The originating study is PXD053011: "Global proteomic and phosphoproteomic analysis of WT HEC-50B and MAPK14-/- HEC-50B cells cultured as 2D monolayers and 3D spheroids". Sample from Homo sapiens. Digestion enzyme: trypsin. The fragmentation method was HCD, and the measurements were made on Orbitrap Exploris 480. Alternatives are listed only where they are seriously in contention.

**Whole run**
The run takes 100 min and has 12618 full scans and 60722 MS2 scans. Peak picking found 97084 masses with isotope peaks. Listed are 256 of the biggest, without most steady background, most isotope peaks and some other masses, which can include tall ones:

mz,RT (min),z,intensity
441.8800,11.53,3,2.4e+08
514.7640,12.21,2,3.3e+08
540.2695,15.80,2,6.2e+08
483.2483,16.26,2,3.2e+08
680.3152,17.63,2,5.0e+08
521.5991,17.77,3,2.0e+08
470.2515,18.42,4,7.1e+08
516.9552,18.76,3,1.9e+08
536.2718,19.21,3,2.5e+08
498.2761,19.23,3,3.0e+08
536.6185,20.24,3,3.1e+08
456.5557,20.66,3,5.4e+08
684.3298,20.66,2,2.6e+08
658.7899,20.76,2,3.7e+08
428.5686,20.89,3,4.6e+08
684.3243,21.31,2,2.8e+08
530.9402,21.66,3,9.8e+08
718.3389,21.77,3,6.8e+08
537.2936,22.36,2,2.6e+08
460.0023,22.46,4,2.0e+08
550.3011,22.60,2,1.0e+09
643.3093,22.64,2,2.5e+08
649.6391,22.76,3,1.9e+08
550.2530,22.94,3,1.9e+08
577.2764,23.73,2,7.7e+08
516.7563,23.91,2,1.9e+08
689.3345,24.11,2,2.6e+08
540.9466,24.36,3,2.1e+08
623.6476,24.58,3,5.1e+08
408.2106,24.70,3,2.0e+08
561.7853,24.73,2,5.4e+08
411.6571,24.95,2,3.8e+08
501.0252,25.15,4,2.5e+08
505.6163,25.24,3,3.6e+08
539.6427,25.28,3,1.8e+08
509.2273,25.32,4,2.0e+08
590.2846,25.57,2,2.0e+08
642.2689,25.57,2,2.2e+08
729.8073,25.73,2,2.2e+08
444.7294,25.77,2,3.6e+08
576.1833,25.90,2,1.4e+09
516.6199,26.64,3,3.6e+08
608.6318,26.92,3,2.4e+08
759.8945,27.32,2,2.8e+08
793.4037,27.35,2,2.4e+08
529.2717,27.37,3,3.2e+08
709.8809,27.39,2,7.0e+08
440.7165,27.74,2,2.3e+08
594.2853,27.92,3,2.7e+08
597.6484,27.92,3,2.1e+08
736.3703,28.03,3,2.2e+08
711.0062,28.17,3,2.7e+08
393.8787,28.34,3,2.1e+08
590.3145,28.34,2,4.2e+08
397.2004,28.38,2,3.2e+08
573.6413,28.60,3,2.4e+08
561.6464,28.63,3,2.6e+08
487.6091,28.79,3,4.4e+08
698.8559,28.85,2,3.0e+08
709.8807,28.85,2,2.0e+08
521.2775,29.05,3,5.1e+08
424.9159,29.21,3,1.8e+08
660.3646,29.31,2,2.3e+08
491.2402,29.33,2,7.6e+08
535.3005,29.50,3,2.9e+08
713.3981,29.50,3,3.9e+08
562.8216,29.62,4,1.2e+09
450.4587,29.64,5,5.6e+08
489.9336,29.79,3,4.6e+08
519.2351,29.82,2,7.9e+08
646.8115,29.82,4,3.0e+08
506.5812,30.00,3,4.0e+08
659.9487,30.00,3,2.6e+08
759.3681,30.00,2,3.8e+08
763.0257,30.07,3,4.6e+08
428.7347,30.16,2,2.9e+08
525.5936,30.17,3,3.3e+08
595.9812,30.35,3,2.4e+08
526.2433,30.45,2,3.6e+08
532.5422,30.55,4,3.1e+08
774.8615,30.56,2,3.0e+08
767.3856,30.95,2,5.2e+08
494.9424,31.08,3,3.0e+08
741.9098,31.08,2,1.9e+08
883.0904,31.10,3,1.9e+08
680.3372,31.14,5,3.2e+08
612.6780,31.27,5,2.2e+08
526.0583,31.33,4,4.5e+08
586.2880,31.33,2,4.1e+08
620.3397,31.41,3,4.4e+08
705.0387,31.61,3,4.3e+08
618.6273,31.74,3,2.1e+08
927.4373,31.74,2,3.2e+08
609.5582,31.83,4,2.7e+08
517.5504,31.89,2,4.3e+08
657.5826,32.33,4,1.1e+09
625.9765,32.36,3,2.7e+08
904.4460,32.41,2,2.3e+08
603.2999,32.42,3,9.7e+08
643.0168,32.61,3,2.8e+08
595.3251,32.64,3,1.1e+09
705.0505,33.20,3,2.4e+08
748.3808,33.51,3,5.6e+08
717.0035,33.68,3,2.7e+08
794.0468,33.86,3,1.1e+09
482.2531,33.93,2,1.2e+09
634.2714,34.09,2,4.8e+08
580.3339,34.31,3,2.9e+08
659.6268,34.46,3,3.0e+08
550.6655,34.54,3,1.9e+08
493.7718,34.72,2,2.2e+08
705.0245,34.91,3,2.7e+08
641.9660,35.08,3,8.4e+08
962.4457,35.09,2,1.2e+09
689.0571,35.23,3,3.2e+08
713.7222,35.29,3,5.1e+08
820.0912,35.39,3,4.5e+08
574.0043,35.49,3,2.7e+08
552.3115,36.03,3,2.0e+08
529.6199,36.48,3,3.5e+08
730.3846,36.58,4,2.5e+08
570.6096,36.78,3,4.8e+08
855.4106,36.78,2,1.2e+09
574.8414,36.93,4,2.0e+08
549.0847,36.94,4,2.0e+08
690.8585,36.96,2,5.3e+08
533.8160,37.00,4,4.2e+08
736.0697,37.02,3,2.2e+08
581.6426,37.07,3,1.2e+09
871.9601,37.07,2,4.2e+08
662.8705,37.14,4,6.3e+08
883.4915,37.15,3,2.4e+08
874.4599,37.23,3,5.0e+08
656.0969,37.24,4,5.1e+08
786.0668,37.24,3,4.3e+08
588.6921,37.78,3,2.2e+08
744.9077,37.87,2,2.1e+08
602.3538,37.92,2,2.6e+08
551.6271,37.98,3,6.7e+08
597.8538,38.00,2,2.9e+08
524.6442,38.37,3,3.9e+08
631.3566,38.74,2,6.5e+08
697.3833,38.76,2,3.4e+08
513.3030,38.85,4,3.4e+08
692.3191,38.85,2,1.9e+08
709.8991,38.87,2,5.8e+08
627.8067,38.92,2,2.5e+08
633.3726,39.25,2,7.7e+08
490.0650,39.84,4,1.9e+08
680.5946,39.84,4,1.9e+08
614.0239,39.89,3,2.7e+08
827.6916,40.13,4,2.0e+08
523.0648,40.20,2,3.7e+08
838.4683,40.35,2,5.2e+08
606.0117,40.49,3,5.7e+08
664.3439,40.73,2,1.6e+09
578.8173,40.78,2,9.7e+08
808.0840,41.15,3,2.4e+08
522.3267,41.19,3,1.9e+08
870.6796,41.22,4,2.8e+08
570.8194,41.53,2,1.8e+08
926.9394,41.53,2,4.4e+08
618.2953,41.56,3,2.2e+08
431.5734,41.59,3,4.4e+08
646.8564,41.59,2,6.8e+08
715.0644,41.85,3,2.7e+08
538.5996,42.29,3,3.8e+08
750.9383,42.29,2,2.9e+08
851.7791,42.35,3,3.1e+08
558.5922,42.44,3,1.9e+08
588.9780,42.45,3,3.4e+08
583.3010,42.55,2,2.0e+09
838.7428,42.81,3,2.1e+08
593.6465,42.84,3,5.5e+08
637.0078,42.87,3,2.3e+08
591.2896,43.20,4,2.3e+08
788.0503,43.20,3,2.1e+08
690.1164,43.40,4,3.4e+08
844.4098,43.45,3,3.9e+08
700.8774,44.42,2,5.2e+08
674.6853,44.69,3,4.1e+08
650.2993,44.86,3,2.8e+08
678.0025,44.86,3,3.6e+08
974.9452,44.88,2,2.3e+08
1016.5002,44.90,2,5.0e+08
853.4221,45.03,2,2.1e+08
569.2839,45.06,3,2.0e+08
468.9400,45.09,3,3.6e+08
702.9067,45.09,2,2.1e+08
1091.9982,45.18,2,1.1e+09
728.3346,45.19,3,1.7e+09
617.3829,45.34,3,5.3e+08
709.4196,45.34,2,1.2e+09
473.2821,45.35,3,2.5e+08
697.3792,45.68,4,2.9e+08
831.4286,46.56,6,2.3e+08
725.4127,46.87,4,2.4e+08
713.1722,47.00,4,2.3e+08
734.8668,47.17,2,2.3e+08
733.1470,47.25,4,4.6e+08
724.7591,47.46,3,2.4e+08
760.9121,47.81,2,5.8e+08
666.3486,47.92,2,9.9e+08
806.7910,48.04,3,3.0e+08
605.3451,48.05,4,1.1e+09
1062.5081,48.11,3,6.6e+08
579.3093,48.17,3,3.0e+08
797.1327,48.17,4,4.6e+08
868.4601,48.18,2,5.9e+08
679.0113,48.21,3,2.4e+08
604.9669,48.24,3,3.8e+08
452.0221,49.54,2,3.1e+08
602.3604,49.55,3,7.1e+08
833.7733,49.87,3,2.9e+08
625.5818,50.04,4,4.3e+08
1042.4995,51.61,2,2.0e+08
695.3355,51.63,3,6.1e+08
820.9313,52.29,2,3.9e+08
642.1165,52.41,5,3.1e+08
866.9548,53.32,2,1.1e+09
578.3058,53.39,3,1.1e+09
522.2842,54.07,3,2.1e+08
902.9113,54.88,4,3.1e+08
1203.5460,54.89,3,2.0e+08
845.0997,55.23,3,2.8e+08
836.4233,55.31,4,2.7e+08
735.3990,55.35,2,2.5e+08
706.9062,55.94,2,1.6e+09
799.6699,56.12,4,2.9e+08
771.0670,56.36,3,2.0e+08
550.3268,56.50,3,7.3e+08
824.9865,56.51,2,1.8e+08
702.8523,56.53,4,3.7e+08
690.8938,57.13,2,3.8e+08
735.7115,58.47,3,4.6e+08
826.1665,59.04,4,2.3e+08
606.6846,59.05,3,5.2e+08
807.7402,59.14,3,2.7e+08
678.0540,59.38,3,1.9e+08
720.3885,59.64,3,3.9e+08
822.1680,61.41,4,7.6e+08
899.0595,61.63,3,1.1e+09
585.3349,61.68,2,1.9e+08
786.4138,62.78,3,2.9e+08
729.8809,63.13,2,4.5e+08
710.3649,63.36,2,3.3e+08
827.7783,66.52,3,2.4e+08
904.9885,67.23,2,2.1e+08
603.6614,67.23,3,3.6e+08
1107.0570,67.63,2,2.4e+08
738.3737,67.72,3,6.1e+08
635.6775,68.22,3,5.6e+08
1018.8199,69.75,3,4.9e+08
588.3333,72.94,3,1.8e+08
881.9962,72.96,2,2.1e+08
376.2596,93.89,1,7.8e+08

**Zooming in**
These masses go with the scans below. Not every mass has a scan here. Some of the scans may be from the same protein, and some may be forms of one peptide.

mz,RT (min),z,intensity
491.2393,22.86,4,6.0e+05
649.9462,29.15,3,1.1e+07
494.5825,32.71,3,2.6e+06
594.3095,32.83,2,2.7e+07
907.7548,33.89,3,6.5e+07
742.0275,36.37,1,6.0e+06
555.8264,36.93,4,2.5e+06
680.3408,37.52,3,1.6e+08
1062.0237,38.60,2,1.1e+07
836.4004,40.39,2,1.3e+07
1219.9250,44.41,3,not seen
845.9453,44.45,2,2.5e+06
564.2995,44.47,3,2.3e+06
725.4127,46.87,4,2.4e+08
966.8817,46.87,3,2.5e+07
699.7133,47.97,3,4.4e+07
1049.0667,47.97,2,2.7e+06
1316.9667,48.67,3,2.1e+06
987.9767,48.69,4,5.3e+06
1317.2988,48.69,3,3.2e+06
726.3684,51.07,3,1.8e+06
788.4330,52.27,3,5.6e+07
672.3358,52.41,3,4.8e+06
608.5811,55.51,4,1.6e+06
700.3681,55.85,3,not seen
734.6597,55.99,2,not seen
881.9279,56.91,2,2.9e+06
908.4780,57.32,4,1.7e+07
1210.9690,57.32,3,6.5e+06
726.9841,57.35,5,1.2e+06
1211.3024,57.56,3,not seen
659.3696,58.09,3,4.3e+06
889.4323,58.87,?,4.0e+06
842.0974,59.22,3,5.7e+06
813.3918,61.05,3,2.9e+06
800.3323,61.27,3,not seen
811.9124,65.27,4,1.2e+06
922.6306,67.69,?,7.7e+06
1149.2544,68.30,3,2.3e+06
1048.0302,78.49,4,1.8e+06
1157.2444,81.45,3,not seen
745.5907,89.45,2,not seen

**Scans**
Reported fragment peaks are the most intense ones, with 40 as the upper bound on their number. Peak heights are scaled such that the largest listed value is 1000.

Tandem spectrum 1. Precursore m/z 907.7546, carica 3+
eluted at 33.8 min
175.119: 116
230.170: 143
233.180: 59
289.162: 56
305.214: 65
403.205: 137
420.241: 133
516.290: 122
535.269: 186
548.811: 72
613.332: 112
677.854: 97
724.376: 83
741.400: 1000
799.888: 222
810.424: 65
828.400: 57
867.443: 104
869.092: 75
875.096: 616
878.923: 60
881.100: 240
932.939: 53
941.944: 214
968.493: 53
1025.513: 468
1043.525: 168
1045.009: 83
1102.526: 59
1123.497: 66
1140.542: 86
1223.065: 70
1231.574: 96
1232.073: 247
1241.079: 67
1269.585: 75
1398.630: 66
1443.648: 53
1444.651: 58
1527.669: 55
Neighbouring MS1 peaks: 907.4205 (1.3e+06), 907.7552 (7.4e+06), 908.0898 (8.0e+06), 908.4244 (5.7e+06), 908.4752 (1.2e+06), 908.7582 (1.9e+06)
Best hit: [TMTpro]-DDK[TMTpro]EEEEDGTGS[Phospho]PQLNNR (99%)
Peak assignments:
y6 741.400
precursor-H3PO4^3 875.096
y10-H3PO4 1025.513
b8^2 799.888
b12-H3PO4^2 941.944
b2 535.269
y3 403.205
b1 420.241
y4 516.290
y1 175.119
b5^2 613.332
y8-H3PO4 867.443
b6^2 677.854
y11-H3PO4 1140.542
y16-H3PO4^2 1045.009
y6-NH3 724.376
y12-H3PO4 1269.585
b4^2 548.811
y10 1123.497
y13-H3PO4 1398.630
y7-H3PO4 810.424
whole tag 305.214
b10^2 878.923
y17-H3PO4^2 1102.526
b9^2 828.400
y2 289.162
y14-H3PO4 1527.669
y9-H3PO4 968.493

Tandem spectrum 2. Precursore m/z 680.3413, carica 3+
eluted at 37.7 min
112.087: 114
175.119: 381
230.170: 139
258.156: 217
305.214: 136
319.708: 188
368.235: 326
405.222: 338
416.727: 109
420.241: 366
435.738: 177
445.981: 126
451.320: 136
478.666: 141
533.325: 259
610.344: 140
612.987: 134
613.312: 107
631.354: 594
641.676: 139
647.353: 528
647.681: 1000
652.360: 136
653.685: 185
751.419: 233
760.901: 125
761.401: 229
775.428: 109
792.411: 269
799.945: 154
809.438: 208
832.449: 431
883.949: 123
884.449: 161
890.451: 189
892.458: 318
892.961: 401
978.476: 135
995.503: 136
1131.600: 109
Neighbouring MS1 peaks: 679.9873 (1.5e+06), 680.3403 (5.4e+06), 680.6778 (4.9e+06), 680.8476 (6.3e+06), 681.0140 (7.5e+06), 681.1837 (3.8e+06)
Best hit: [TMTpro]-IC[Carbamidomethyl]TEQSNS[Phospho]PPPIRR (35%) / [TMTpro]-IC[Carbamidomethyl]T[Phospho]EQSNSPPPIRR (15%) / [TMTpro]-IC[Carbamidomethyl]TEQS[Phospho]NSPPPIRR (10%)
Same sequence; the site is what is uncertain.
Peak assignments for the leading candidate:
precursor-H3PO4^3 647.681
y1 175.119
y6^2 368.235
y5^2 319.708
y7-H2O 884.449
whole tag 305.214
b13-H3PO4^2 883.949
R-NH3 immonium 112.087

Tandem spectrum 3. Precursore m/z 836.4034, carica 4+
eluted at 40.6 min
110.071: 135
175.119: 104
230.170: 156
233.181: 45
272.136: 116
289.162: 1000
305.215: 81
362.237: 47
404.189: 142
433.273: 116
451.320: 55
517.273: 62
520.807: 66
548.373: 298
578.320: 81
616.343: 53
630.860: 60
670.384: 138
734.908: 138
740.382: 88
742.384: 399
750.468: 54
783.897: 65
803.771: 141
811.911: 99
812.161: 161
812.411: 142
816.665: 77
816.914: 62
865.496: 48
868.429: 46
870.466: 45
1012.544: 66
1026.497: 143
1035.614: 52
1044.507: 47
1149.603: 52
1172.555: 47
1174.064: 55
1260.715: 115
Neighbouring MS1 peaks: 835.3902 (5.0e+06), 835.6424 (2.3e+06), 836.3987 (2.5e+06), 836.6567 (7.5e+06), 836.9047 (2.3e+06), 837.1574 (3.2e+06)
Best hit: [TMTpro]-GMK[TMTpro]DDK[TMTpro]EEEEDGT[Phospho]GSPQLN[Deamidated]NR (55%)
Peak assignments:
y2 289.162
y6 742.384
precursor-H3PO4^4 iso1 812.161
y10-H3PO4 1026.497
y3 404.189
precursor-H3PO4^4 iso2 812.411
y2-NH3 272.136
y1 175.119
precursor-H3PO4^4 811.911
b11^3 740.382
whole tag 305.215
b5^2 578.320
b4^2 520.807
y4 517.273
b1 362.237
y8-H2O 868.429

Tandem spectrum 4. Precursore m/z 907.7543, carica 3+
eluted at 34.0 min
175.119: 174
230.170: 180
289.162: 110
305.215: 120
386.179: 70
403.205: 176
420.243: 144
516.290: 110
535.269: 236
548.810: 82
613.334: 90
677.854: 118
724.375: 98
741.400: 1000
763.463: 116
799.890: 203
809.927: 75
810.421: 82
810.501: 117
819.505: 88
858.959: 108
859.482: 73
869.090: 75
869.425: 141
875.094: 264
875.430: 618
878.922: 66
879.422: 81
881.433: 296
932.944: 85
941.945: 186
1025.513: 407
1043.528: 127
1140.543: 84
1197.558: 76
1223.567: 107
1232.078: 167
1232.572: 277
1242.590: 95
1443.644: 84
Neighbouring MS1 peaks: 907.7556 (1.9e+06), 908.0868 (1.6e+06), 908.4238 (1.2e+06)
Same precursor as scan 1 and at about the same time. Shared peaks include scan 1's b6^2, b8^2, b10^2, y1, y2, y3, y4 and y6.
Best hit: [TMTpro]-DDK[TMTpro]EEEEDGTGS[Phospho]PQLNNR (99%)
Peak assignments:
y6 741.400
precursor-H3PO4^3 iso1 875.430
y10-H3PO4 1025.513
precursor-H3PO4^3 875.094
b2 535.269
b8^2 799.890
b12-H3PO4^2 941.945
y3 403.205
y1 175.119
b1 420.243
whole tag 305.215
b6^2 677.854
y2 289.162
y4 516.290
y6-NH3 724.375
b5^2 613.334
y11-H3PO4 1140.543
y7-H3PO4 810.421
b4^2 548.810
b10^2 iso1 879.422
y3-NH3 386.179
b10^2 878.922

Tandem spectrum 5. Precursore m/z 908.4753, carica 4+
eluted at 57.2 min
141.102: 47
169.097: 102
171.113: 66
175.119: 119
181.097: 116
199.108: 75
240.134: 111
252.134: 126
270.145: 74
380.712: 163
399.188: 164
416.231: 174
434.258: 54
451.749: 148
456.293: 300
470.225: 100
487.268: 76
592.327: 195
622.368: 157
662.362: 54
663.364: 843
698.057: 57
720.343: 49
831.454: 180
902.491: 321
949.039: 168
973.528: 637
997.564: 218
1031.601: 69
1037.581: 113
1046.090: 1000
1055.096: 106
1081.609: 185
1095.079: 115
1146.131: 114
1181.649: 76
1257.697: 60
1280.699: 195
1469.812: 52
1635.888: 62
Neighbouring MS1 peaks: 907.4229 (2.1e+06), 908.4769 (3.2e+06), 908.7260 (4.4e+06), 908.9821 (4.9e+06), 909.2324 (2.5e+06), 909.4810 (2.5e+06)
Best hit: [TMTpro]-ESAAPAAAPTAEAPPPSVVTRPEPQALPS[Phospho]PAIR (99%)
Peak assignments:
y20-H3PO4^2 1046.090
b4 663.364
b8 973.528
b7 902.491
y4 456.293
y19-H3PO4^2 997.564
b3 592.327
y25-H3PO4^2 1280.699
y21-H3PO4^2 1081.609
b6 831.454
y18-H3PO4^2 949.039
int. PTAE 399.188
y6-H3PO4 622.368
int. APT-H2O 252.134
y1 175.119
int. PT-H2O 181.097
y20^2 1095.079
y22-H3PO4^2 1146.131
int. AAP 240.134
int. AP 169.097
int. PTAEA 470.225
y23-H3PO4^2 1181.649
int. PT 199.108
int. APT 270.145
y10-H3PO4 1031.601
int. PT-CO 171.113
y12-H3PO4 1257.697
b1 434.258
y6 720.343
int. AP-CO 141.102

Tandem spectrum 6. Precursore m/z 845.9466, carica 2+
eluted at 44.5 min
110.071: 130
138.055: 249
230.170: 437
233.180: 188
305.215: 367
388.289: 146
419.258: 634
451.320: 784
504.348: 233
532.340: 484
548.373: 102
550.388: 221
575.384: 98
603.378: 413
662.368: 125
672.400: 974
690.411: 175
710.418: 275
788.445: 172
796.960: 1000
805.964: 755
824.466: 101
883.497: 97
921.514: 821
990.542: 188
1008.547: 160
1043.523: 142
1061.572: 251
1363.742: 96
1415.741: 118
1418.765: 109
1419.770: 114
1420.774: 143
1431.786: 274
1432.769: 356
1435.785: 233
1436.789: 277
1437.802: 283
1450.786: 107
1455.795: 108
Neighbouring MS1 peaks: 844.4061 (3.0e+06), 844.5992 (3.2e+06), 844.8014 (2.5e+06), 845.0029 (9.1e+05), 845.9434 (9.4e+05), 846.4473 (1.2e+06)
Best hit: [TMTpro]-NLAS[Phospho]PNC[Carbamidomethyl]VK[TMTpro] (99%)
Peak assignments:
precursor-H3PO4^2 796.960
b4-H3PO4 672.400
y5 921.514
y1 451.320
b1 419.258
b2 532.340
b3 603.378
whole tag 305.215
y3 710.418
y7-H3PO4 1061.572
a2 504.348
y2 550.388
y6-H3PO4 990.542
b7-H3PO4 1043.523
y4 824.466
a3 575.384
b6-H3PO4 883.497

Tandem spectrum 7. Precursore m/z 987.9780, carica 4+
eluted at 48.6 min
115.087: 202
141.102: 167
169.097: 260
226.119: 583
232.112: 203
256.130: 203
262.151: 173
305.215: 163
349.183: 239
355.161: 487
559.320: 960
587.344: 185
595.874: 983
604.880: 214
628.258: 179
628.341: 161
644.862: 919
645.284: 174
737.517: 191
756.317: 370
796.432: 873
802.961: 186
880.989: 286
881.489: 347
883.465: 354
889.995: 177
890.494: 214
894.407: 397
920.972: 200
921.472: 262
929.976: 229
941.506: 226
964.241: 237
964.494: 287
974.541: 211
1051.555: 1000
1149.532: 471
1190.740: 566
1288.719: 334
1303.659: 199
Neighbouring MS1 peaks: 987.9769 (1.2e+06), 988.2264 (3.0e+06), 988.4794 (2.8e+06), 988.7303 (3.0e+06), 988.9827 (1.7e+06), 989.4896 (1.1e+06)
Best hit: [TMTpro]-K[TMTpro]AS[Phospho]VVDPSTESSPAPQEGSEQPASPAS[Phospho]PLSSR (90%)
Peak assignments:
y11-H3PO4 1051.555
b6-H3PO4^2 595.874
y5 559.320
b6^2 644.862
y8-H3PO4 796.432
int. PQ 226.119
b6-H3PO4 1190.740
int. PQE 355.161
y11 1149.532
y8 894.407
y9-H3PO4 883.465
b6 1288.719
int. PA 169.097
y3 349.183
b12-H2O^2 929.976
b12-H3PO4^2 iso1 890.494
int. SPA 256.130
b1 737.517
b10-H3PO4^2 802.961
b5^2 587.344
int. PQEGSE 628.258
b12-H3PO4^2 889.995
y2 262.151
int. PA-CO 141.102
whole tag 305.215
y6-H3PO4 628.341

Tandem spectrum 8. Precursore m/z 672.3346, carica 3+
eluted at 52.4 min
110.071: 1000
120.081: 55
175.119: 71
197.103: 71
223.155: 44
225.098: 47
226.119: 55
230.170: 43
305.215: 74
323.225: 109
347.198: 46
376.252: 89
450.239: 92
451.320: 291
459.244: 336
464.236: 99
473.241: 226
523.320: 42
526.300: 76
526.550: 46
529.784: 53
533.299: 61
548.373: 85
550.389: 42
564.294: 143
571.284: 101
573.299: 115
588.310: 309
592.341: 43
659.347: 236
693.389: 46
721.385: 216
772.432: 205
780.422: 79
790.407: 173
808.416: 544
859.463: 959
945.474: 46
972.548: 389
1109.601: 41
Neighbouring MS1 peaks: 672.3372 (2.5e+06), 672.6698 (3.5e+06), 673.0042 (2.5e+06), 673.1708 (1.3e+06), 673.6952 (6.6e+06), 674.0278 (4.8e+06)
Best hit: [TMTpro]-AFS[Phospho]ESHISLAPQSTR (85%) / [TMTpro]-AFSES[Phospho]HISLAPQSTR (15%)
Same sequence; the site is what is uncertain.
Peak assignments for the leading candidate:
H immonium 110.071
y8 859.463
b5-H3PO4 808.416
y9 972.548
y5 588.310
y6 659.347
b4-H3PO4 721.385
y7 772.432
b8-H3PO4^2 573.299
y5-NH3 571.284
b1 376.252
whole tag 305.215
y1 175.119
int. SH-CO 197.103
F immonium 120.081
int. PQ 226.119
b7-H3PO4^2 529.784
int. SH 225.098
b6-H3PO4 945.474
b3-H3PO4 592.341
b2 523.320
y10 1109.601

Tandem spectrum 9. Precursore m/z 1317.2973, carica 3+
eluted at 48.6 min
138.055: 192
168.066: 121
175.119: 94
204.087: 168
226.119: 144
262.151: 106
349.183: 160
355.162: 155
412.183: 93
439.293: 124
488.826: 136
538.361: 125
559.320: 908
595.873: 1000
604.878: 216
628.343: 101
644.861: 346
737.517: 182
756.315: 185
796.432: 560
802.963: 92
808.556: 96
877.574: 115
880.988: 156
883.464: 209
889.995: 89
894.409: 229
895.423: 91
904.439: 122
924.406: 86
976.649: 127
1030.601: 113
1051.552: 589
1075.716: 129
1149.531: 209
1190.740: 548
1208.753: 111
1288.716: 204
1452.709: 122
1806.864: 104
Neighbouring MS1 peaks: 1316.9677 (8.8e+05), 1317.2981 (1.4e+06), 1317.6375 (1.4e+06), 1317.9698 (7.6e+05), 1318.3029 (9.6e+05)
Best hit: [TMTpro]-K[TMTpro]AS[Phospho]VVDPSTESSPAPQEGSEQPASPAS[Phospho]PLSSR at M+1 (99%)
Peak assignments:
b6-H3PO4^2 595.873
y5 559.320
y11-H3PO4 1051.552
y8-H3PO4 796.432
b6-H3PO4 1190.740
b6^2 644.861
y8 894.409
y9-H3PO4 883.464
y11 1149.531
b6 1288.716
b1 737.517
y3 349.183
int. PQE 355.162
int. PQ 226.119
b4-H3PO4^2 488.826
b5-H3PO4 1075.716
b4-H3PO4 976.649
b5-H3PO4^2 538.361
b3-H3PO4^2 439.293
y15-H3PO4 1452.709
b3-H3PO4 877.574
y2 262.151
y18-H3PO4 1806.864
y6-H3PO4 628.343
b2 808.556
y1 175.119
int. PQEG 412.183
b10-H3PO4^2 802.963
b12-H3PO4^2 889.995

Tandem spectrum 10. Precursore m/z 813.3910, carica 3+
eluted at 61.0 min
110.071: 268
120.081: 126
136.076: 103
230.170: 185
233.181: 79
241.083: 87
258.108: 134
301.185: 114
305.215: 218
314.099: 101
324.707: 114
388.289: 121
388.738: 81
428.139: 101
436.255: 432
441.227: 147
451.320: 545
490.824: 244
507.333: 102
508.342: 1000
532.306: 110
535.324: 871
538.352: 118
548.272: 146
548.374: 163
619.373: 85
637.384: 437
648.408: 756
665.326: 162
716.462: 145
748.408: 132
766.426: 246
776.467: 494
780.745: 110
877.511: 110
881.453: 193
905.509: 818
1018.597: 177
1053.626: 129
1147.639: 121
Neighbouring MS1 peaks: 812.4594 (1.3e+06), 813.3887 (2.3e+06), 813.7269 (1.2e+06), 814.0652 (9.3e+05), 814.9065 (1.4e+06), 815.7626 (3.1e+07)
Best hit: [TMTpro]-MVIQEIENS[Phospho]EDEEGK[TMTpro] (99%)
Peak assignments:
y2 508.342
b2 535.324
b5 905.509
b3 648.408
y1 451.320
b4 776.467
y3 637.384
b1 436.255
y4 766.426
whole tag 305.215
y5 881.453
b6 1018.597
y5^2 441.227
int. QE 258.108
b7 1147.639
a5 877.511
a2 507.333
y3-H2O 619.373

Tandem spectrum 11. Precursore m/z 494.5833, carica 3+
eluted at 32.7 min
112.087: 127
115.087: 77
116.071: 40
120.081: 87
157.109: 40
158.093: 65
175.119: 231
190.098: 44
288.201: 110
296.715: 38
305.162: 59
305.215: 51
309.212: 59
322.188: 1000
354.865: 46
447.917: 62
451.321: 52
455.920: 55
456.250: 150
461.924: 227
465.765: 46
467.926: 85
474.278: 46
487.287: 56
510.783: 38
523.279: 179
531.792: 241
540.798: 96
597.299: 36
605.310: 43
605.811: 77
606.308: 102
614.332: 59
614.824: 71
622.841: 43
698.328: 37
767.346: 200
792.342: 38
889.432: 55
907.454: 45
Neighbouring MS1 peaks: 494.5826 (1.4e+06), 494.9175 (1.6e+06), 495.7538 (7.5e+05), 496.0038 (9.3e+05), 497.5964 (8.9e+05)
Best hit: [TMTpro]-RRS[Phospho]FNDFR (90%)
Peak assignments:
y2 322.188
b6-H3PO4^2 531.792
y1 175.119
precursor-H3PO4^3 461.924
y6-H3PO4 767.346
R-NH3 immonium 112.087
F immonium 120.081
y1-NH3 158.093
b2^2 309.212
y2-NH3 305.162
whole tag 305.215
b5-H3PO4^2 474.278
y1-H2O 157.109
y5 698.328

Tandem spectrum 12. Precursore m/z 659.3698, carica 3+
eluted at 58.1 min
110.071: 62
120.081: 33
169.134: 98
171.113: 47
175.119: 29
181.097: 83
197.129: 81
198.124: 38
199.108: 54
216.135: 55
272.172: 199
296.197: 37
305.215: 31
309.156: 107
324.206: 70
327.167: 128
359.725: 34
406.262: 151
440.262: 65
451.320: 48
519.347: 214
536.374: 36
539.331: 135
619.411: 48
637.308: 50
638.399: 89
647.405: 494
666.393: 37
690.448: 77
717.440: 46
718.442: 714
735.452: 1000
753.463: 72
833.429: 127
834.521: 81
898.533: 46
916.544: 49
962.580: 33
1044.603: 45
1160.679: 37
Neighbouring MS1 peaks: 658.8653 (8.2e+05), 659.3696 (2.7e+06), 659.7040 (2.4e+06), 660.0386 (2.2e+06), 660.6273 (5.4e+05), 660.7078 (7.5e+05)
Best hit: [TMTpro]-TIQAPTQVPVVVS[Phospho]PR (99%)
Peak assignments:
y7-H3PO4 735.452
b4 718.442
b3 647.405
b2 519.347
y2 272.172
b1 406.262
y5-H3PO4 539.331
int. PTQ 327.167
y7 833.429
int. PTQ-H2O 309.156
int. VP-CO 169.134
y6-H3PO4 638.399
int. PT-H2O 181.097
int. VP 197.129
y8-H3PO4 834.521
a4 690.448
y4-H3PO4 440.262
int. PT 199.108
y5 637.308
b6 916.544
a3 619.411
int. PT-CO 171.113
b6-H2O 898.533
b7 1044.603
int. VPV 296.197
y11-H3PO4 1160.679
y9-H3PO4 962.580
whole tag 305.215
y1 175.119

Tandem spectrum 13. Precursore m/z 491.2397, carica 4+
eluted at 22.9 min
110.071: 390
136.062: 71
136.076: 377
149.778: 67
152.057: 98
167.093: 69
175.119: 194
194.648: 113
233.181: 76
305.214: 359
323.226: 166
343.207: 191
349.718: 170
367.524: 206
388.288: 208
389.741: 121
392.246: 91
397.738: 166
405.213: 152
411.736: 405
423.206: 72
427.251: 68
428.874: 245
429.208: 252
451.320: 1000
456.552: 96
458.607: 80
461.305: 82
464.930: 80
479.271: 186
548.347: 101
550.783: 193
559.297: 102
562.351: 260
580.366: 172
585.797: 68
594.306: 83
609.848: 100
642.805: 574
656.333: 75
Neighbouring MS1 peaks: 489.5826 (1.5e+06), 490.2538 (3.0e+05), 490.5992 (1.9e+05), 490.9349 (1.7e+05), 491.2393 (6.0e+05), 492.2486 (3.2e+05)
Best hit: [TMTpro]-SRHHYDS[Phospho]DEK[TMTpro] (98%)
Peak assignments:
y1 451.320
b8-H3PO4^2 642.805
b4^2 411.736
H immonium 110.071
Y immonium 136.076
whole tag 305.214
y2-H2O 562.351
b6^3 367.524
b6^2 550.783
b3^2 343.207
y2 580.366
b2 548.347
b1 392.246

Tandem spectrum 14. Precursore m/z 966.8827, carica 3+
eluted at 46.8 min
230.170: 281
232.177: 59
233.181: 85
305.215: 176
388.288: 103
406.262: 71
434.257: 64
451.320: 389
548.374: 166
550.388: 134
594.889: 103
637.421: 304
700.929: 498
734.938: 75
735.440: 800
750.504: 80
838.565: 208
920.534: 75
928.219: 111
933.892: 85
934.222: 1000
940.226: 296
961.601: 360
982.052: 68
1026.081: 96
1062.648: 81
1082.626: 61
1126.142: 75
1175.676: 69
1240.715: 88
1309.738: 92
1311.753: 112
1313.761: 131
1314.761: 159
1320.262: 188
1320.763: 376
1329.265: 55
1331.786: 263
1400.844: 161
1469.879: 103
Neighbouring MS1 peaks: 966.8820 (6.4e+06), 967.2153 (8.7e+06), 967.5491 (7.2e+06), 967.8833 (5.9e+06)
Best hit: [TMTpro]-TK[TMTpro]PPRPDS[Phospho]PATTPNISVK[TMTpro] (99%)
Peak assignments:
precursor-H3PO4^3 934.222
b8-H3PO4^2 735.440
b7^2 700.929
y1 451.320
y6 961.601
y3 637.421
y10 1331.786
b2 838.565
whole tag 305.215
b7 1400.844
y10-NH3 1314.761
y2 550.388
b8-H3PO4 1469.879
b5^2 594.889
b14-H3PO4^2 1026.081
y7 1062.648
y4 750.504
b16-H3PO4^2 1126.142
b12-H3PO4^2 920.534
b1 406.262
b17-H3PO4^2 1175.676
y16-H3PO4^2 982.052
b15-H3PO4^2 1082.626

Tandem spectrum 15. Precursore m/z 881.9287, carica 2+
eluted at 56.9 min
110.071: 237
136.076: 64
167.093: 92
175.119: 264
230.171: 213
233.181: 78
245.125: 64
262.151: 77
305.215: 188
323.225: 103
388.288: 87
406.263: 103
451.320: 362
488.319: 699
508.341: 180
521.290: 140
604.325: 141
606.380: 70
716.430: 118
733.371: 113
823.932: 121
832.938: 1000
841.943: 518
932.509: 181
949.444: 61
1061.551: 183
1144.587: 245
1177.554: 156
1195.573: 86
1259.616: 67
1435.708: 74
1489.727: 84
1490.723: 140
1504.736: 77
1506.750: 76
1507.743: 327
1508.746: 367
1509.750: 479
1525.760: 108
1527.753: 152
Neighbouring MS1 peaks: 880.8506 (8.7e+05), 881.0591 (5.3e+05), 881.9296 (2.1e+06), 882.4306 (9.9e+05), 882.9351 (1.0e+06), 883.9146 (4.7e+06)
Best hit: [TMTpro]-TDT[Phospho]ESELDLISR (99%)
Peak assignments:
precursor-H3PO4^2 832.938
y4 488.319
y1 175.119
y10-H3PO4 1144.587
whole tag 305.215
y9 1061.551
y8 932.509
b8-H3PO4 1177.554
b3-H3PO4 604.325
b2 521.290
y6 716.430
b4-H3PO4 733.371
b1 406.263
y2 262.151
y11-H3PO4 1259.616
y2-NH3 245.125
b6-H3PO4 949.444

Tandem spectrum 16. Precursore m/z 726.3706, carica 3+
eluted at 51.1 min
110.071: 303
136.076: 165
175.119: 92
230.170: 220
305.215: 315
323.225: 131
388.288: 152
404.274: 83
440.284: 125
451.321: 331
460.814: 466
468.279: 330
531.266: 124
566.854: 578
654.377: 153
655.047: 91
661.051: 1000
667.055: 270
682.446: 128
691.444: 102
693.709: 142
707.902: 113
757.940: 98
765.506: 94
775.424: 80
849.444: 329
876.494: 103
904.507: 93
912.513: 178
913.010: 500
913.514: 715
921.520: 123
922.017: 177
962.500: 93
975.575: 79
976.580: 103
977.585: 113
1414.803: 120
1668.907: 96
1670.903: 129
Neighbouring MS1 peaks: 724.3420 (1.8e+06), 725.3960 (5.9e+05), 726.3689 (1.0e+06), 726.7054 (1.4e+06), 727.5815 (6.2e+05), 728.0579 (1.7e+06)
Best hit: [TMTpro]-YVSGS[Phospho]S[Phospho]PDLVTRK[TMTpro] (85%) / [TMTpro]-YVS[Phospho]GSS[Phospho]PDLVTRK[TMTpro] (10%)
Same sequence; the site is what is uncertain.
Peak assignments for the leading candidate:
y7^2 566.854
y5^2 460.814
y1 451.321
b1 468.279
whole tag 305.215
Y immonium 136.076
b3 654.377
precursor-H3PO4^3 693.709
a1 440.284
y3-NH3 691.444
y4^2 404.274

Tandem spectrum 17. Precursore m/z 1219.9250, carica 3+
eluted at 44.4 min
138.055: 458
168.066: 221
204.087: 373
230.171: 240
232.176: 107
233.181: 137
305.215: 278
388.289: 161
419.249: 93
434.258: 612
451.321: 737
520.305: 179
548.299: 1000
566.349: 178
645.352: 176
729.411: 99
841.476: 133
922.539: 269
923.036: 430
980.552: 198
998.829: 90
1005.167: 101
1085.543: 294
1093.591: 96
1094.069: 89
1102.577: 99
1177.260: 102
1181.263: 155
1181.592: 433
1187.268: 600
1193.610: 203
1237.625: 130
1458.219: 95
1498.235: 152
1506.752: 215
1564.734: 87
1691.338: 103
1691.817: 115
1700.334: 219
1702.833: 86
Best hit: [TMTpro]-ENPPVEDSS[Phospho]DEDDK[TMTpro]RNQGNLYDK[TMTpro] at M+1 (30%) / [TMTpro]-ENPPVEDS[Phospho]SDEDDK[TMTpro]RNQGNLYDK[TMTpro] at M+1 (20%) / [TMTpro]-ENPPVEDS[Phospho]SDEDDK[TMTpro]RN[Deamidated]QGNLYDK[TMTpro] (20%) / [TMTpro]-ENPPVEDS[Phospho]SDEDDK[TMTpro]RNQGN[Deamidated]LYDK[TMTpro] (10%)
Peak assignments for the leading candidate:
b2 548.299
y1 451.321
b1 434.258
y10^2 iso1 923.036
b7 1085.543
whole tag 305.215
y10^2 922.539
a2 520.305
y2 566.349
b3 645.352
b5 841.476
y16-H3PO4^2 1237.625
y3 729.411

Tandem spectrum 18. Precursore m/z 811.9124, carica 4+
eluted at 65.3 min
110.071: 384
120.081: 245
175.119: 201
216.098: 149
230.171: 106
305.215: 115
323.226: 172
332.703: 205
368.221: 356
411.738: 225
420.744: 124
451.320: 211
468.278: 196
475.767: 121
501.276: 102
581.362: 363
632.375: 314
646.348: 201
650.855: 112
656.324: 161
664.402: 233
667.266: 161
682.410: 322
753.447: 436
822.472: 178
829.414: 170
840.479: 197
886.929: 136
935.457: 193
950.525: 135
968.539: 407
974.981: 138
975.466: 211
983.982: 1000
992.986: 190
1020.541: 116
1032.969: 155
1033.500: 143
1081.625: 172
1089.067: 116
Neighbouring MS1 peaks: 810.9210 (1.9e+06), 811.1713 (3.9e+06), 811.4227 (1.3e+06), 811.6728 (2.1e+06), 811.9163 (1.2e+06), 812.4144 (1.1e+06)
Best hit: [TMTpro]-YLTASQLVPPDNQDTRS[Phospho]NLDITVGSR (45%) / [TMTpro]-YLTASQLVPPDNQDT[Phospho]RSNLDITVGSR (30%) / [TMTpro]-YLTASQLVPPDNQDTRSNLDIT[Phospho]VGSR (10%) / [TMTpro]-YLTASQLVPPDNQDTRSNLDITVGS[Phospho]R (10%)
Same sequence; the site is what is uncertain.
Peak assignments for the leading candidate:
y18-H3PO4^2 983.982
b4 753.447
b6 968.539
b2 581.362
b3 682.410
y6 632.375
b3-H2O 664.402
y1 175.119
b5 840.479
b1 468.278
y17-H3PO4^2 935.457
b5-H2O 822.472
b7 1081.625
y15-H3PO4^2 829.414
int. PPDNQD 667.266
y18^2 1032.969
int. SQ 216.098
y16-H3PO4^2 886.929
b6-H2O 950.525
whole tag 305.215
y12-H3PO4^2 650.855
y5-H2O 501.276

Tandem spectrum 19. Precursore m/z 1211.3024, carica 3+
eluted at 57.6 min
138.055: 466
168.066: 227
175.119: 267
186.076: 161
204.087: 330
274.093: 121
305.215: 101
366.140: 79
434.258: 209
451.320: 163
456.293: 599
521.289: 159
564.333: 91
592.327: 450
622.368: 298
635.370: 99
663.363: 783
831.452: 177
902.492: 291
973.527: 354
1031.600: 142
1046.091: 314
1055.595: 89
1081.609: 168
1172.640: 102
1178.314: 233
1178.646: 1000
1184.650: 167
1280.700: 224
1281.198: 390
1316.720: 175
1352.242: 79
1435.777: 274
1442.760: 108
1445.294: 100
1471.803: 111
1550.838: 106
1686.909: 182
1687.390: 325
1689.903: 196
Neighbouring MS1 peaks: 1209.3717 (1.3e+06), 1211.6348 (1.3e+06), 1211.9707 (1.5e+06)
Best hit: [TMTpro]-ESAAPAAAPTAEAPPPSVVTRPEPQALPS[Phospho]PAIR at M+1 (90%)
Peak assignments:
precursor-H3PO4^3 iso1 1178.646
b4 663.363
y4 456.293
b3 592.327
y25-H3PO4^2 iso1 1281.198
b8 973.527
y20-H3PO4^2 1046.091
y6-H3PO4 622.368
b7 902.492
y29-H3PO4^2 1435.777
y1 175.119
precursor-H3PO4^3 1178.314
y25-H3PO4^2 1280.700
b1 434.258
b6 831.452
y21-H3PO4^2 1081.609
b2 521.289
y10-H3PO4 1031.600
whole tag 305.215
a4 635.370
a3 564.333

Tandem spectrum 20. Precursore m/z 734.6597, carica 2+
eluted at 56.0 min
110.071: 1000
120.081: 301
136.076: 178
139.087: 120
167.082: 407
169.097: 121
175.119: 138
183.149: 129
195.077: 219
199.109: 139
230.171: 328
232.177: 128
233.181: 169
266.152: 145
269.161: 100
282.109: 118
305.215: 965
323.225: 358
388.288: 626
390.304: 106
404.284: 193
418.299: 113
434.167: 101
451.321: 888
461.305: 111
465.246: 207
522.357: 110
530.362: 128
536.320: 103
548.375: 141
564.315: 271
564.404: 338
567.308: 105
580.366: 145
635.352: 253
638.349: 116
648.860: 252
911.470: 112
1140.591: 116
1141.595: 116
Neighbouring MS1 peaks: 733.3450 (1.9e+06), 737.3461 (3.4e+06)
Best hit: no peptide assigned

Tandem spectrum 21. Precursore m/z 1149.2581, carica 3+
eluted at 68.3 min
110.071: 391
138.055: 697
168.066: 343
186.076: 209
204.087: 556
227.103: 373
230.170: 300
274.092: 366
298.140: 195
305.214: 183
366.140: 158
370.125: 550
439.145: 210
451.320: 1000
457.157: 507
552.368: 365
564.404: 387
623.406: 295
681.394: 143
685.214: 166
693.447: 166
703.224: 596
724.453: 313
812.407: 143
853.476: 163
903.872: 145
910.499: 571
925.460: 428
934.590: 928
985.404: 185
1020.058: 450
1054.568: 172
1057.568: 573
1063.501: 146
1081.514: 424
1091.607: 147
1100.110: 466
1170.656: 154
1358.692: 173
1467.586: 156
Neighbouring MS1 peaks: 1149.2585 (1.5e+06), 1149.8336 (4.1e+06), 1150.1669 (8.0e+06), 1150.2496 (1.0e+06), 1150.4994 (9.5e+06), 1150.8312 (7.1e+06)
Best hit: [TMTpro]-TFQEDSS[Phospho]PVVHQSLQEVSEPLTATK[TMTpro] (65%) / [TMTpro]-TFQEDS[Phospho]SPVVHQSLQEVSEPLTATK[TMTpro] (20%)
Same sequence; the site is what is uncertain.
Peak assignments for the leading candidate:
y1 451.320
y6 934.590
b5 925.460
b7-H3PO4 1081.514
H immonium 110.071
y2 552.368
y4 724.453
y3 623.406
whole tag 305.214
b3 681.394

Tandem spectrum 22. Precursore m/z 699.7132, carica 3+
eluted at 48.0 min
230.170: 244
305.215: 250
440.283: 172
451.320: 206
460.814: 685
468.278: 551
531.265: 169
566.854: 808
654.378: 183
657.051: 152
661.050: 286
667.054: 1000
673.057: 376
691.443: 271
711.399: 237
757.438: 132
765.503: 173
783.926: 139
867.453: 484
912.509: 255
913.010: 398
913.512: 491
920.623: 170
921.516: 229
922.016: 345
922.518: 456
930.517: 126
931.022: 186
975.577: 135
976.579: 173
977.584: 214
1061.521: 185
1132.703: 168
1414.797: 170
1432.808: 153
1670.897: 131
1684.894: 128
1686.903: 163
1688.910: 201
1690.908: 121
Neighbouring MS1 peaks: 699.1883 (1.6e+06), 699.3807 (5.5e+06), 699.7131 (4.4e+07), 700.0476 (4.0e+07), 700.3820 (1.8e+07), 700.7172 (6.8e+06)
Against scan 16, the neutral mass is about 79.97 Da lighter. Recurring here: scan 16's b1, b3, y1, y5^2 and y7^2.
Best hit: [TMTpro]-YVSGSS[Phospho]PDLVTRK[TMTpro] (90%) / [TMTpro]-YVSGS[Phospho]SPDLVTRK[TMTpro] (10%)
Same sequence; the site is what is uncertain.
Peak assignments for the leading candidate:
precursor-H3PO4^3 667.054
y7^2 566.854
y5^2 460.814
b1 468.278
b6-H3PO4 867.453
y3-NH3 691.443
whole tag 305.215
b4 711.399
y1 451.320
b3 654.378
a1 440.283
y5 920.623
y7 1132.703
y11-H3PO4 1432.808

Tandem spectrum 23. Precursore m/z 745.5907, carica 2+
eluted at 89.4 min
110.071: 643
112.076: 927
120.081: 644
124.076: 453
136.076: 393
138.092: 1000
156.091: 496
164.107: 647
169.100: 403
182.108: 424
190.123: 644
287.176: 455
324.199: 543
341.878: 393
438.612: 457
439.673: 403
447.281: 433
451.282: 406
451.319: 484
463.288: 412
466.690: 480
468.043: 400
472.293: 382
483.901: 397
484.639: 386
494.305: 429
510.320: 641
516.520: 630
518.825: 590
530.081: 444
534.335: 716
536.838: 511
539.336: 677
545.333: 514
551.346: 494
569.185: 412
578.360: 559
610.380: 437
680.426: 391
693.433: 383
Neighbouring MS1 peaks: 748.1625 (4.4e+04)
Best hit: unidentified

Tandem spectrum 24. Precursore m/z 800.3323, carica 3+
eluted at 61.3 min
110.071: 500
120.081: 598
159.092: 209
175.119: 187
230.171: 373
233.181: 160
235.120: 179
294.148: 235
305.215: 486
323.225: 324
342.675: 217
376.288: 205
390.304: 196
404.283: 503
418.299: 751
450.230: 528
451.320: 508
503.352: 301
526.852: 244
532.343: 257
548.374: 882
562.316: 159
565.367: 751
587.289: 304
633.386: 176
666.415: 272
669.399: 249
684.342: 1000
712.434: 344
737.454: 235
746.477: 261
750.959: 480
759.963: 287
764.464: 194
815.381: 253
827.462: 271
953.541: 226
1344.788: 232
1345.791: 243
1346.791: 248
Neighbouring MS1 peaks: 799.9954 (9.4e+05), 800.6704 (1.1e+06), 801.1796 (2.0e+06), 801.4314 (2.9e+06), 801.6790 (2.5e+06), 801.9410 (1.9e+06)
Best hit: [TMTpro]-IFFDT[Phospho]DDDDDMPHSTSR at M+1 (99%)
Peak assignments:
y6 684.342
b2 565.367
b1 418.299
F immonium 120.081
y4 450.230
H immonium 110.071
whole tag 305.215
b3 712.434
y5 587.289
b4 827.462
y7 815.381
y5^2 294.148
y6^2 342.675
a1 390.304
y1 175.119
int. PH 235.120

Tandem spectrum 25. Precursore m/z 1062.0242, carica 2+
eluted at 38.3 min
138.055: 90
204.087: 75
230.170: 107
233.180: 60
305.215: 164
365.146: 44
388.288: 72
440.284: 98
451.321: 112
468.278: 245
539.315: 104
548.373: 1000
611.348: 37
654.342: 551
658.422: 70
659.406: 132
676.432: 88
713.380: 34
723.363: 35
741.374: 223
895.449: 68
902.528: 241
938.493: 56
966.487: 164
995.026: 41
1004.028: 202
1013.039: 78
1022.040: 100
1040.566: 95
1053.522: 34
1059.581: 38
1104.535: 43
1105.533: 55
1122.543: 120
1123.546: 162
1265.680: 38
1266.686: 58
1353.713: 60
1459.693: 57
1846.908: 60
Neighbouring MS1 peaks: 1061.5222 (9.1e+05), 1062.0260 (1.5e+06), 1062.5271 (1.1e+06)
Best hit: [TMTpro]-YADSPGASS[Phospho]PEQPK[TMTpro] at M+1 (98%)
Peak assignments:
y2 548.373
b3 654.342
b1 468.278
y5 902.528
b4 741.374
b7 966.487
whole tag 305.215
b9-H3PO4 iso1 1123.546
y3-NH3 659.406
b9-H3PO4 1122.543
y1 451.321
b2 539.315
a1 440.284
y3 676.432
y3-H2O 658.422
b6 895.449
a7 938.493
b4-H2O 723.363
a4 713.380
b8 1053.522

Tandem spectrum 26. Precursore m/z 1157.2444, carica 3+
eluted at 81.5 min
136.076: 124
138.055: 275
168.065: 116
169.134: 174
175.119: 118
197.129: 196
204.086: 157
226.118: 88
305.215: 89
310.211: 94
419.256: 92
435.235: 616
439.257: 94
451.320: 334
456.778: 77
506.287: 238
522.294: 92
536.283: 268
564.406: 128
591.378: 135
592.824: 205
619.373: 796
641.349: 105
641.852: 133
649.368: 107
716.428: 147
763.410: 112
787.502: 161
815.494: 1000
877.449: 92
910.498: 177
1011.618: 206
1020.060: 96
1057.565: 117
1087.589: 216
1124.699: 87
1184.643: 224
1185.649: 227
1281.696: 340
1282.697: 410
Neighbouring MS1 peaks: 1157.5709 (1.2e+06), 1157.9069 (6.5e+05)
Best hit: [TMTpro]-NSLPVPVLETYNTC[Carbamidomethyl]DT[Phospho]PPPLNNLTPYR (65%) / [TMTpro]-NSLPVPVLET[Phospho]YNTC[Carbamidomethyl]DTPPPLNNLTPYR (15%) / [TMTpro]-NSLPVPVLETYNT[Phospho]C[Carbamidomethyl]DTPPPLNNLTPYR (10%) / [TMTpro]-NSLPVPVLETY[Phospho]NTC[Carbamidomethyl]DTPPPLNNLTPYR (5%)
Same sequence; the site is what is uncertain.
Peak assignments for the leading candidate:
b5 815.494
b3 619.373
y3 435.235
y11 iso1 1282.697
y11 1281.696
y4 536.283
b2 506.287
y10 iso1 1185.649
y10 1184.643
y9 1087.589
b7 1011.618
y10^2 592.824
int. PV 197.129
int. PV-CO 169.134
a5 787.502
b4 716.428
a3 591.378
y11^2 iso1 641.852
Y immonium 136.076
y1 175.119
y6 763.410
y5 649.368
y11^2 641.349
int. LPV 310.211
int. PVLE 439.257
b1 419.256
y7 877.449
whole tag 305.215
b8 1124.699

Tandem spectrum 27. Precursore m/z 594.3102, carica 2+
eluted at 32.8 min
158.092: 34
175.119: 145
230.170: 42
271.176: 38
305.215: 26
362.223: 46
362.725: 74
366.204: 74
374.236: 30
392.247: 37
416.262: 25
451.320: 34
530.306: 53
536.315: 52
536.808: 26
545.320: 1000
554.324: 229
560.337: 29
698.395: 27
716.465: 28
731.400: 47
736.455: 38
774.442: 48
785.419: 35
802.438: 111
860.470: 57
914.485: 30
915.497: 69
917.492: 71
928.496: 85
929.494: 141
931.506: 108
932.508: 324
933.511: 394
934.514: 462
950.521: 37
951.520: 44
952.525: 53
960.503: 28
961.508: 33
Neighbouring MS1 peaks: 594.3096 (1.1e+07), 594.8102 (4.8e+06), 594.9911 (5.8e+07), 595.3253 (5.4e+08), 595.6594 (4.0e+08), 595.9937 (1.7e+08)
Best hit: [TMTpro]-SVS[Phospho]NGALR (95%) / [TMTpro]-S[Phospho]VSNGALR (5%)
Same sequence; the site is what is uncertain.
Peak assignments for the leading candidate:
precursor-H3PO4^2 545.320
y1 175.119
b6-H3PO4 802.438
y5 530.306
b5-H3PO4 731.400
y2-NH3 271.176
b1 392.247
y1-NH3 158.092
b3-H3PO4 560.337
y7-H3PO4 698.395
whole tag 305.215
y4 416.262

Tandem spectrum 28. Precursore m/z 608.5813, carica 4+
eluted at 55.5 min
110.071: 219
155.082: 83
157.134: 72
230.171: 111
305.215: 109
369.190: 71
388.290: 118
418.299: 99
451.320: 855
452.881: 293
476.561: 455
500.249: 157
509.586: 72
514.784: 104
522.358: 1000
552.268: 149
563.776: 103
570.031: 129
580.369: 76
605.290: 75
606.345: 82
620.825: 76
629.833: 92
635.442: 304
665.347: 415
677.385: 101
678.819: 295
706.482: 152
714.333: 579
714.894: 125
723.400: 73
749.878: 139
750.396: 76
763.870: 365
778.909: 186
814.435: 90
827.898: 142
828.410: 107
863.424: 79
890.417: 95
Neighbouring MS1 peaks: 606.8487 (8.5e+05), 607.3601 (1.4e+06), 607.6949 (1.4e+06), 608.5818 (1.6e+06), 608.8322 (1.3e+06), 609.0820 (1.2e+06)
Best hit: [TMTpro]-FRS[Phospho]DVHTEAVQAALAK[TMTpro] (98%)
Peak assignments:
y2 522.358
y1 451.320
b9^2 714.333
b9^3 476.561
b9-H3PO4^2 665.347
b10^2 763.870
y3 635.442
b8^2 678.819
b8^3 452.881
H immonium 110.071
b11-H3PO4^2 778.909
y4 706.482
b11^3 552.268
b11^2 827.898
whole tag 305.215
b6-H3PO4^2 514.784
b6^2 563.776
b4 890.417
b8-H3PO4^2 629.833
b12-H3PO4^2 814.435
b12^2 863.424
b7-H2O^2 605.290
b10^3 509.586

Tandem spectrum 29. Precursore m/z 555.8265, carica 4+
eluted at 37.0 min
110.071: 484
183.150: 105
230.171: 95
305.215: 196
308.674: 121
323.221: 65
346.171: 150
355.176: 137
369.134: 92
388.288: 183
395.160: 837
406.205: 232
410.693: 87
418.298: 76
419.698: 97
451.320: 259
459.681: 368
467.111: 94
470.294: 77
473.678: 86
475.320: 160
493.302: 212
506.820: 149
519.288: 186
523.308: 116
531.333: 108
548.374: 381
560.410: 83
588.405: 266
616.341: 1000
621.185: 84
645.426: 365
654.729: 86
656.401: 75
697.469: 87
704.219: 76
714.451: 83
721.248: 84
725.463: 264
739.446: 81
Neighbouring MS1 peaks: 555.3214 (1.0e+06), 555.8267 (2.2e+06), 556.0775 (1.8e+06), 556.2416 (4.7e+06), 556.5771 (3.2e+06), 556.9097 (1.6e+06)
Best hit: [TMTpro]-IGIHHK[TMTpro]NS[Phospho]PPK[TMTpro] (99%)
Peak assignments:
H immonium 110.071
y2 548.374
y3 645.426
b3 588.405
b4 725.463
y1 451.320
whole tag 305.215
b2 475.320
precursor-H3PO4^4 531.333
a4 697.469
a3 560.410
y4-H3PO4 714.451
b8-H3PO4^2 739.446
b7^3 470.294
b1 418.298

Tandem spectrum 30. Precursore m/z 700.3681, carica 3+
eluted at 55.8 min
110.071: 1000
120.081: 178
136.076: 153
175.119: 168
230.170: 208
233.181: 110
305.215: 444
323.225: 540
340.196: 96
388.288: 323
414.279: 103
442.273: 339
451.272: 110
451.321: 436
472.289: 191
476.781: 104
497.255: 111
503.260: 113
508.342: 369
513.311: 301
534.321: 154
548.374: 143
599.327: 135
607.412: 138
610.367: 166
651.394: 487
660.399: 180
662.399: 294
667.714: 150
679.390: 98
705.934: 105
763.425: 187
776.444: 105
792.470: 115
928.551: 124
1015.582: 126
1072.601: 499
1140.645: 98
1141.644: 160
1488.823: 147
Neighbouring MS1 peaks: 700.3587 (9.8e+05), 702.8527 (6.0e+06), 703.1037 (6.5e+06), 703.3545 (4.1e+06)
Best hit: [TMTpro]-HAPS[Phospho]LHGSTELLPLSR (99%)
Peak assignments:
H immonium 110.071
y10 1072.601
whole tag 305.215
b1 442.273
b2 513.311
y4 472.289
y1 175.119
b3 610.367
precursor-H3PO4^3 667.714
y14-H3PO4 1488.823
y9 1015.582
y8 928.551
b5-H3PO4 792.470
y13^3 497.255
a1 414.279
b4-H3PO4 679.390
b4-H3PO4^2 340.196

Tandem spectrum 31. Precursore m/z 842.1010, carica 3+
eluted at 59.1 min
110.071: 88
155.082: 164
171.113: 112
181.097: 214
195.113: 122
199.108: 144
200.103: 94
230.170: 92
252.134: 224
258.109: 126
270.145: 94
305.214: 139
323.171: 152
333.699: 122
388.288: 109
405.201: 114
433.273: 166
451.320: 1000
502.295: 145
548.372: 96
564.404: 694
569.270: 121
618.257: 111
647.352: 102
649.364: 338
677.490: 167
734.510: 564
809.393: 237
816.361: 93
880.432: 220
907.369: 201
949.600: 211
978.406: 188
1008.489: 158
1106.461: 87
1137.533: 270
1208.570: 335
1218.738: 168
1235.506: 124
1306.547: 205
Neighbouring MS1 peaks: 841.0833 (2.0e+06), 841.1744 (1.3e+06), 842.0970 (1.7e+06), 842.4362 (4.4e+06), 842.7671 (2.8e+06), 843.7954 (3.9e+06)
Best hit: [TMTpro]-QS[Phospho]FC[Carbamidomethyl]AQEAPTASQGLLK[TMTpro] (99%)
Peak assignments:
y1 451.320
y2 564.404
y4 734.510
b3-H3PO4 649.364
b8-H3PO4 1208.570
b7-H3PO4 1137.533
b4-H3PO4 809.393
int. APT-H2O 252.134
b5-H3PO4 880.432
int. PT-H2O 181.097
y6 949.600
b8 1306.547
b4 907.369
b5 978.406
y9 1218.738
y3 677.490
b1 433.273
b6-H3PO4 1008.489
b2-H3PO4 502.295
int. PT 199.108
whole tag 305.214
int. QE 258.109
b7 1235.506
int. GL 171.113
int. AQ 200.103
int. APT 270.145
b6 1106.461

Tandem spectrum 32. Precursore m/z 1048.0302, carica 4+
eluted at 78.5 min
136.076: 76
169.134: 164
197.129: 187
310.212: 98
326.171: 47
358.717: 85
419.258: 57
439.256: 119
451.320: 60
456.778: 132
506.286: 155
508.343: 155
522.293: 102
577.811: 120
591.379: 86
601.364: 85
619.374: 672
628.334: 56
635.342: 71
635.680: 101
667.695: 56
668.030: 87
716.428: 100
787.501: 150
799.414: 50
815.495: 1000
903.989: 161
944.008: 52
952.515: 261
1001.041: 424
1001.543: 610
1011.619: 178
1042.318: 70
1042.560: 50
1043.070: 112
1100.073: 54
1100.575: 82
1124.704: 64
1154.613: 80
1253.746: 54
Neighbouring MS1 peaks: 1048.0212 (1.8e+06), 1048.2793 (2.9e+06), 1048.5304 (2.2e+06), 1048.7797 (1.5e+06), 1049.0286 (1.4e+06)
Best hit: [TMTpro]-NSLPVPVLETYNTC[Carbamidomethyl]DT[Phospho]PPPLNNLTPYRDDGK[TMTpro] (90%)
Peak assignments:
b5 815.495
b3 619.374
y15^2 iso1 1001.543
y15^2 1001.041
y14^2 952.515
int. PV 197.129
b7 1011.619
int. PV-CO 169.134
y13^2 903.989
y2 508.343
b2 506.286
a5 787.501
y7^2 577.811
int. PVLE 439.256
y16-H3PO4^2 iso1 1043.070
y14^3 iso1 635.680
b4 716.428
int. LPV 310.212
y15^3 iso1 668.030
a3 591.379
b3-H2O 601.364
y17-H3PO4^2 iso1 1100.575
y7 1154.613
Y immonium 136.076
y14^3 635.342
b8 1124.704
y1 451.320
b1 419.258
y15^3 667.695
y8^2 628.334
y17-H3PO4^2 1100.073
b9 1253.746
y14-NH3^2 944.008
y16-H3PO4^2 1042.560

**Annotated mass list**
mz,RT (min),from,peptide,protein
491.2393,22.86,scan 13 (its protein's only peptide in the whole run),[TMTpro]-SRHHYDS[Phospho]DEK[TMTpro],DDX50 (rests on one peptide)
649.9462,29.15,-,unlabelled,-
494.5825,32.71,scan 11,[TMTpro]-RRS[Phospho]FNDFR,PI4KA
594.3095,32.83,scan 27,[TMTpro]-SVS[Phospho]NGALR (site uncertain),PTPN14
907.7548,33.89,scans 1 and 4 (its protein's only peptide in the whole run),[TMTpro]-DDK[TMTpro]EEEEDGTGS[Phospho]PQLNNR,ARRB1 (rests on one peptide)
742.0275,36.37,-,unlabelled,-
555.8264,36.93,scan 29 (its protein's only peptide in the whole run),[TMTpro]-IGIHHK[TMTpro]NS[Phospho]PPK[TMTpro],AGGF1 (rests on one peptide)
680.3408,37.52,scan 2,[TMTpro]-IC[Carbamidomethyl]TEQSNS[Phospho]PPPIRR (only a guess),"PTPN14, if the peptide is right"
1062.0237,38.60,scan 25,[TMTpro]-YADSPGASS[Phospho]PEQPK[TMTpro] at M+1,ELF1
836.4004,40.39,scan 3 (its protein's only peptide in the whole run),[TMTpro]-GMK[TMTpro]DDK[TMTpro]EEEEDGT[Phospho]GSPQLN[Deamidated]NR (uncertain),"ARRB1, if the peptide is right (rests on one peptide)"
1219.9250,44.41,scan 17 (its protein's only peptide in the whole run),[TMTpro]-ENPPVEDSS[Phospho]DEDDK[TMTpro]RNQGNLYDK[TMTpro] at M+1 (modification uncertain),STT3B (rests on one peptide)
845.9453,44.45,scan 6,[TMTpro]-NLAS[Phospho]PNC[Carbamidomethyl]VK[TMTpro],PJA1
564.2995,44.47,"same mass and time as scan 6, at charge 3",[TMTpro]-NLAS[Phospho]PNC[Carbamidomethyl]VK[TMTpro],PJA1
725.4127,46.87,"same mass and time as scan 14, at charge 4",[TMTpro]-TK[TMTpro]PPRPDS[Phospho]PATTPNISVK[TMTpro],ELF1
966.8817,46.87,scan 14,[TMTpro]-TK[TMTpro]PPRPDS[Phospho]PATTPNISVK[TMTpro],ELF1
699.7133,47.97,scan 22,[TMTpro]-YVSGSS[Phospho]PDLVTRK[TMTpro] (site uncertain),PTPN14
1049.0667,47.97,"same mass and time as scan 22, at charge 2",[TMTpro]-YVSGSS[Phospho]PDLVTRK[TMTpro] (site uncertain),PTPN14
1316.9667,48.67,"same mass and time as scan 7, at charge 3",[TMTpro]-K[TMTpro]AS[Phospho]VVDPSTESSPAPQEGSEQPASPAS[Phospho]PLSSR,TBC1D9B
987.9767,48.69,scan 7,[TMTpro]-K[TMTpro]AS[Phospho]VVDPSTESSPAPQEGSEQPASPAS[Phospho]PLSSR,TBC1D9B
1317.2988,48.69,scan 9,[TMTpro]-K[TMTpro]AS[Phospho]VVDPSTESSPAPQEGSEQPASPAS[Phospho]PLSSR at M+1,TBC1D9B
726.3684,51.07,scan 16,[TMTpro]-YVSGS[Phospho]S[Phospho]PDLVTRK[TMTpro] (site uncertain),PTPN14
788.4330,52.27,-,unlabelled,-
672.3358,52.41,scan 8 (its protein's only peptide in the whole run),[TMTpro]-AFS[Phospho]ESHISLAPQSTR (site uncertain),SHROOM4 (rests on one peptide)
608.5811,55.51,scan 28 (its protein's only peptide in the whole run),[TMTpro]-FRS[Phospho]DVHTEAVQAALAK[TMTpro],DIP2A (rests on one peptide)
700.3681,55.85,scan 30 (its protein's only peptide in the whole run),[TMTpro]-HAPS[Phospho]LHGSTELLPLSR,RABEP2 (rests on one peptide)
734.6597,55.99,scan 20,unlabelled,-
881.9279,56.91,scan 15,[TMTpro]-TDT[Phospho]ESELDLISR,MTHFD1
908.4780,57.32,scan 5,[TMTpro]-ESAAPAAAPTAEAPPPSVVTRPEPQALPS[Phospho]PAIR,DDX17
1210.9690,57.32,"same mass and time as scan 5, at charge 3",[TMTpro]-ESAAPAAAPTAEAPPPSVVTRPEPQALPS[Phospho]PAIR,DDX17
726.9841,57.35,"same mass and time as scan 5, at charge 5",[TMTpro]-ESAAPAAAPTAEAPPPSVVTRPEPQALPS[Phospho]PAIR,DDX17
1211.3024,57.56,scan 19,[TMTpro]-ESAAPAAAPTAEAPPPSVVTRPEPQALPS[Phospho]PAIR at M+1,DDX17
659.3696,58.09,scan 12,[TMTpro]-TIQAPTQVPVVVS[Phospho]PR,ELF1
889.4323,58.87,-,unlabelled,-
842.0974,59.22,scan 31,[TMTpro]-QS[Phospho]FC[Carbamidomethyl]AQEAPTASQGLLK[TMTpro],TBC1D9B
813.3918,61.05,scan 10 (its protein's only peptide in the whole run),[TMTpro]-MVIQEIENS[Phospho]EDEEGK[TMTpro],SPAG1 (rests on one peptide)
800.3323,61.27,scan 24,[TMTpro]-IFFDT[Phospho]DDDDDMPHSTSR at M+1,PJA1
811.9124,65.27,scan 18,[TMTpro]-YLTASQLVPPDNQDTRS[Phospho]NLDITVGSR (site uncertain),PI4KA
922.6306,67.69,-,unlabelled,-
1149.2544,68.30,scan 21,[TMTpro]-TFQEDSS[Phospho]PVVHQSLQEVSEPLTATK[TMTpro] (site uncertain),PTPN14
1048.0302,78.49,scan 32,[TMTpro]-NSLPVPVLETYNTC[Carbamidomethyl]DT[Phospho]PPPLNNLTPYRDDGK[TMTpro],WASF2
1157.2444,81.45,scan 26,[TMTpro]-NSLPVPVLETYNTC[Carbamidomethyl]DT[Phospho]PPPLNNLTPYR (site uncertain),WASF2
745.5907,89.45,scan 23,unlabelled,-

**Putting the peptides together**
- Scans 6 and 24: 2 peptides of E3 ubiquitin-protein ligase Praja-1 (PJA1, Q8NG27). These scans cover residues 262-270 and 273-289 of its 643 residues.
- Scans 7, 9 and 31: 2 peptides of TBC1 domain family member 9B (TBC1D9B, Q66K14). These scans cover residues 409-457 of its 1250 residues.
- Scans 11 and 18: 2 peptides of Phosphatidylinositol 4-kinase alpha (PI4KA, P42356). These scans cover residues 228-235 and 1420-1445 of its 2102 residues.
- Scans 12, 14 and 25: 3 peptides of ETS-related transcription factor Elf-1 (ELF1, P32519). These scans cover residues 160-173, 180-197 and 420-434 of its 619 residues.
- Scans 16, 21, 22 and 27: 3 peptides of Tyrosine-protein phosphatase non-receptor type 14 (PTPN14, Q15678). These scans cover residues 589-601, 608-632 and 758-765 of its 1187 residues. Scan 2 may belong here too.
- Scans 26 and 32: 2 peptides of Actin-binding protein WASF2 (WASF2, Q9Y6W5). These scans cover residues 114-144 of its 498 residues.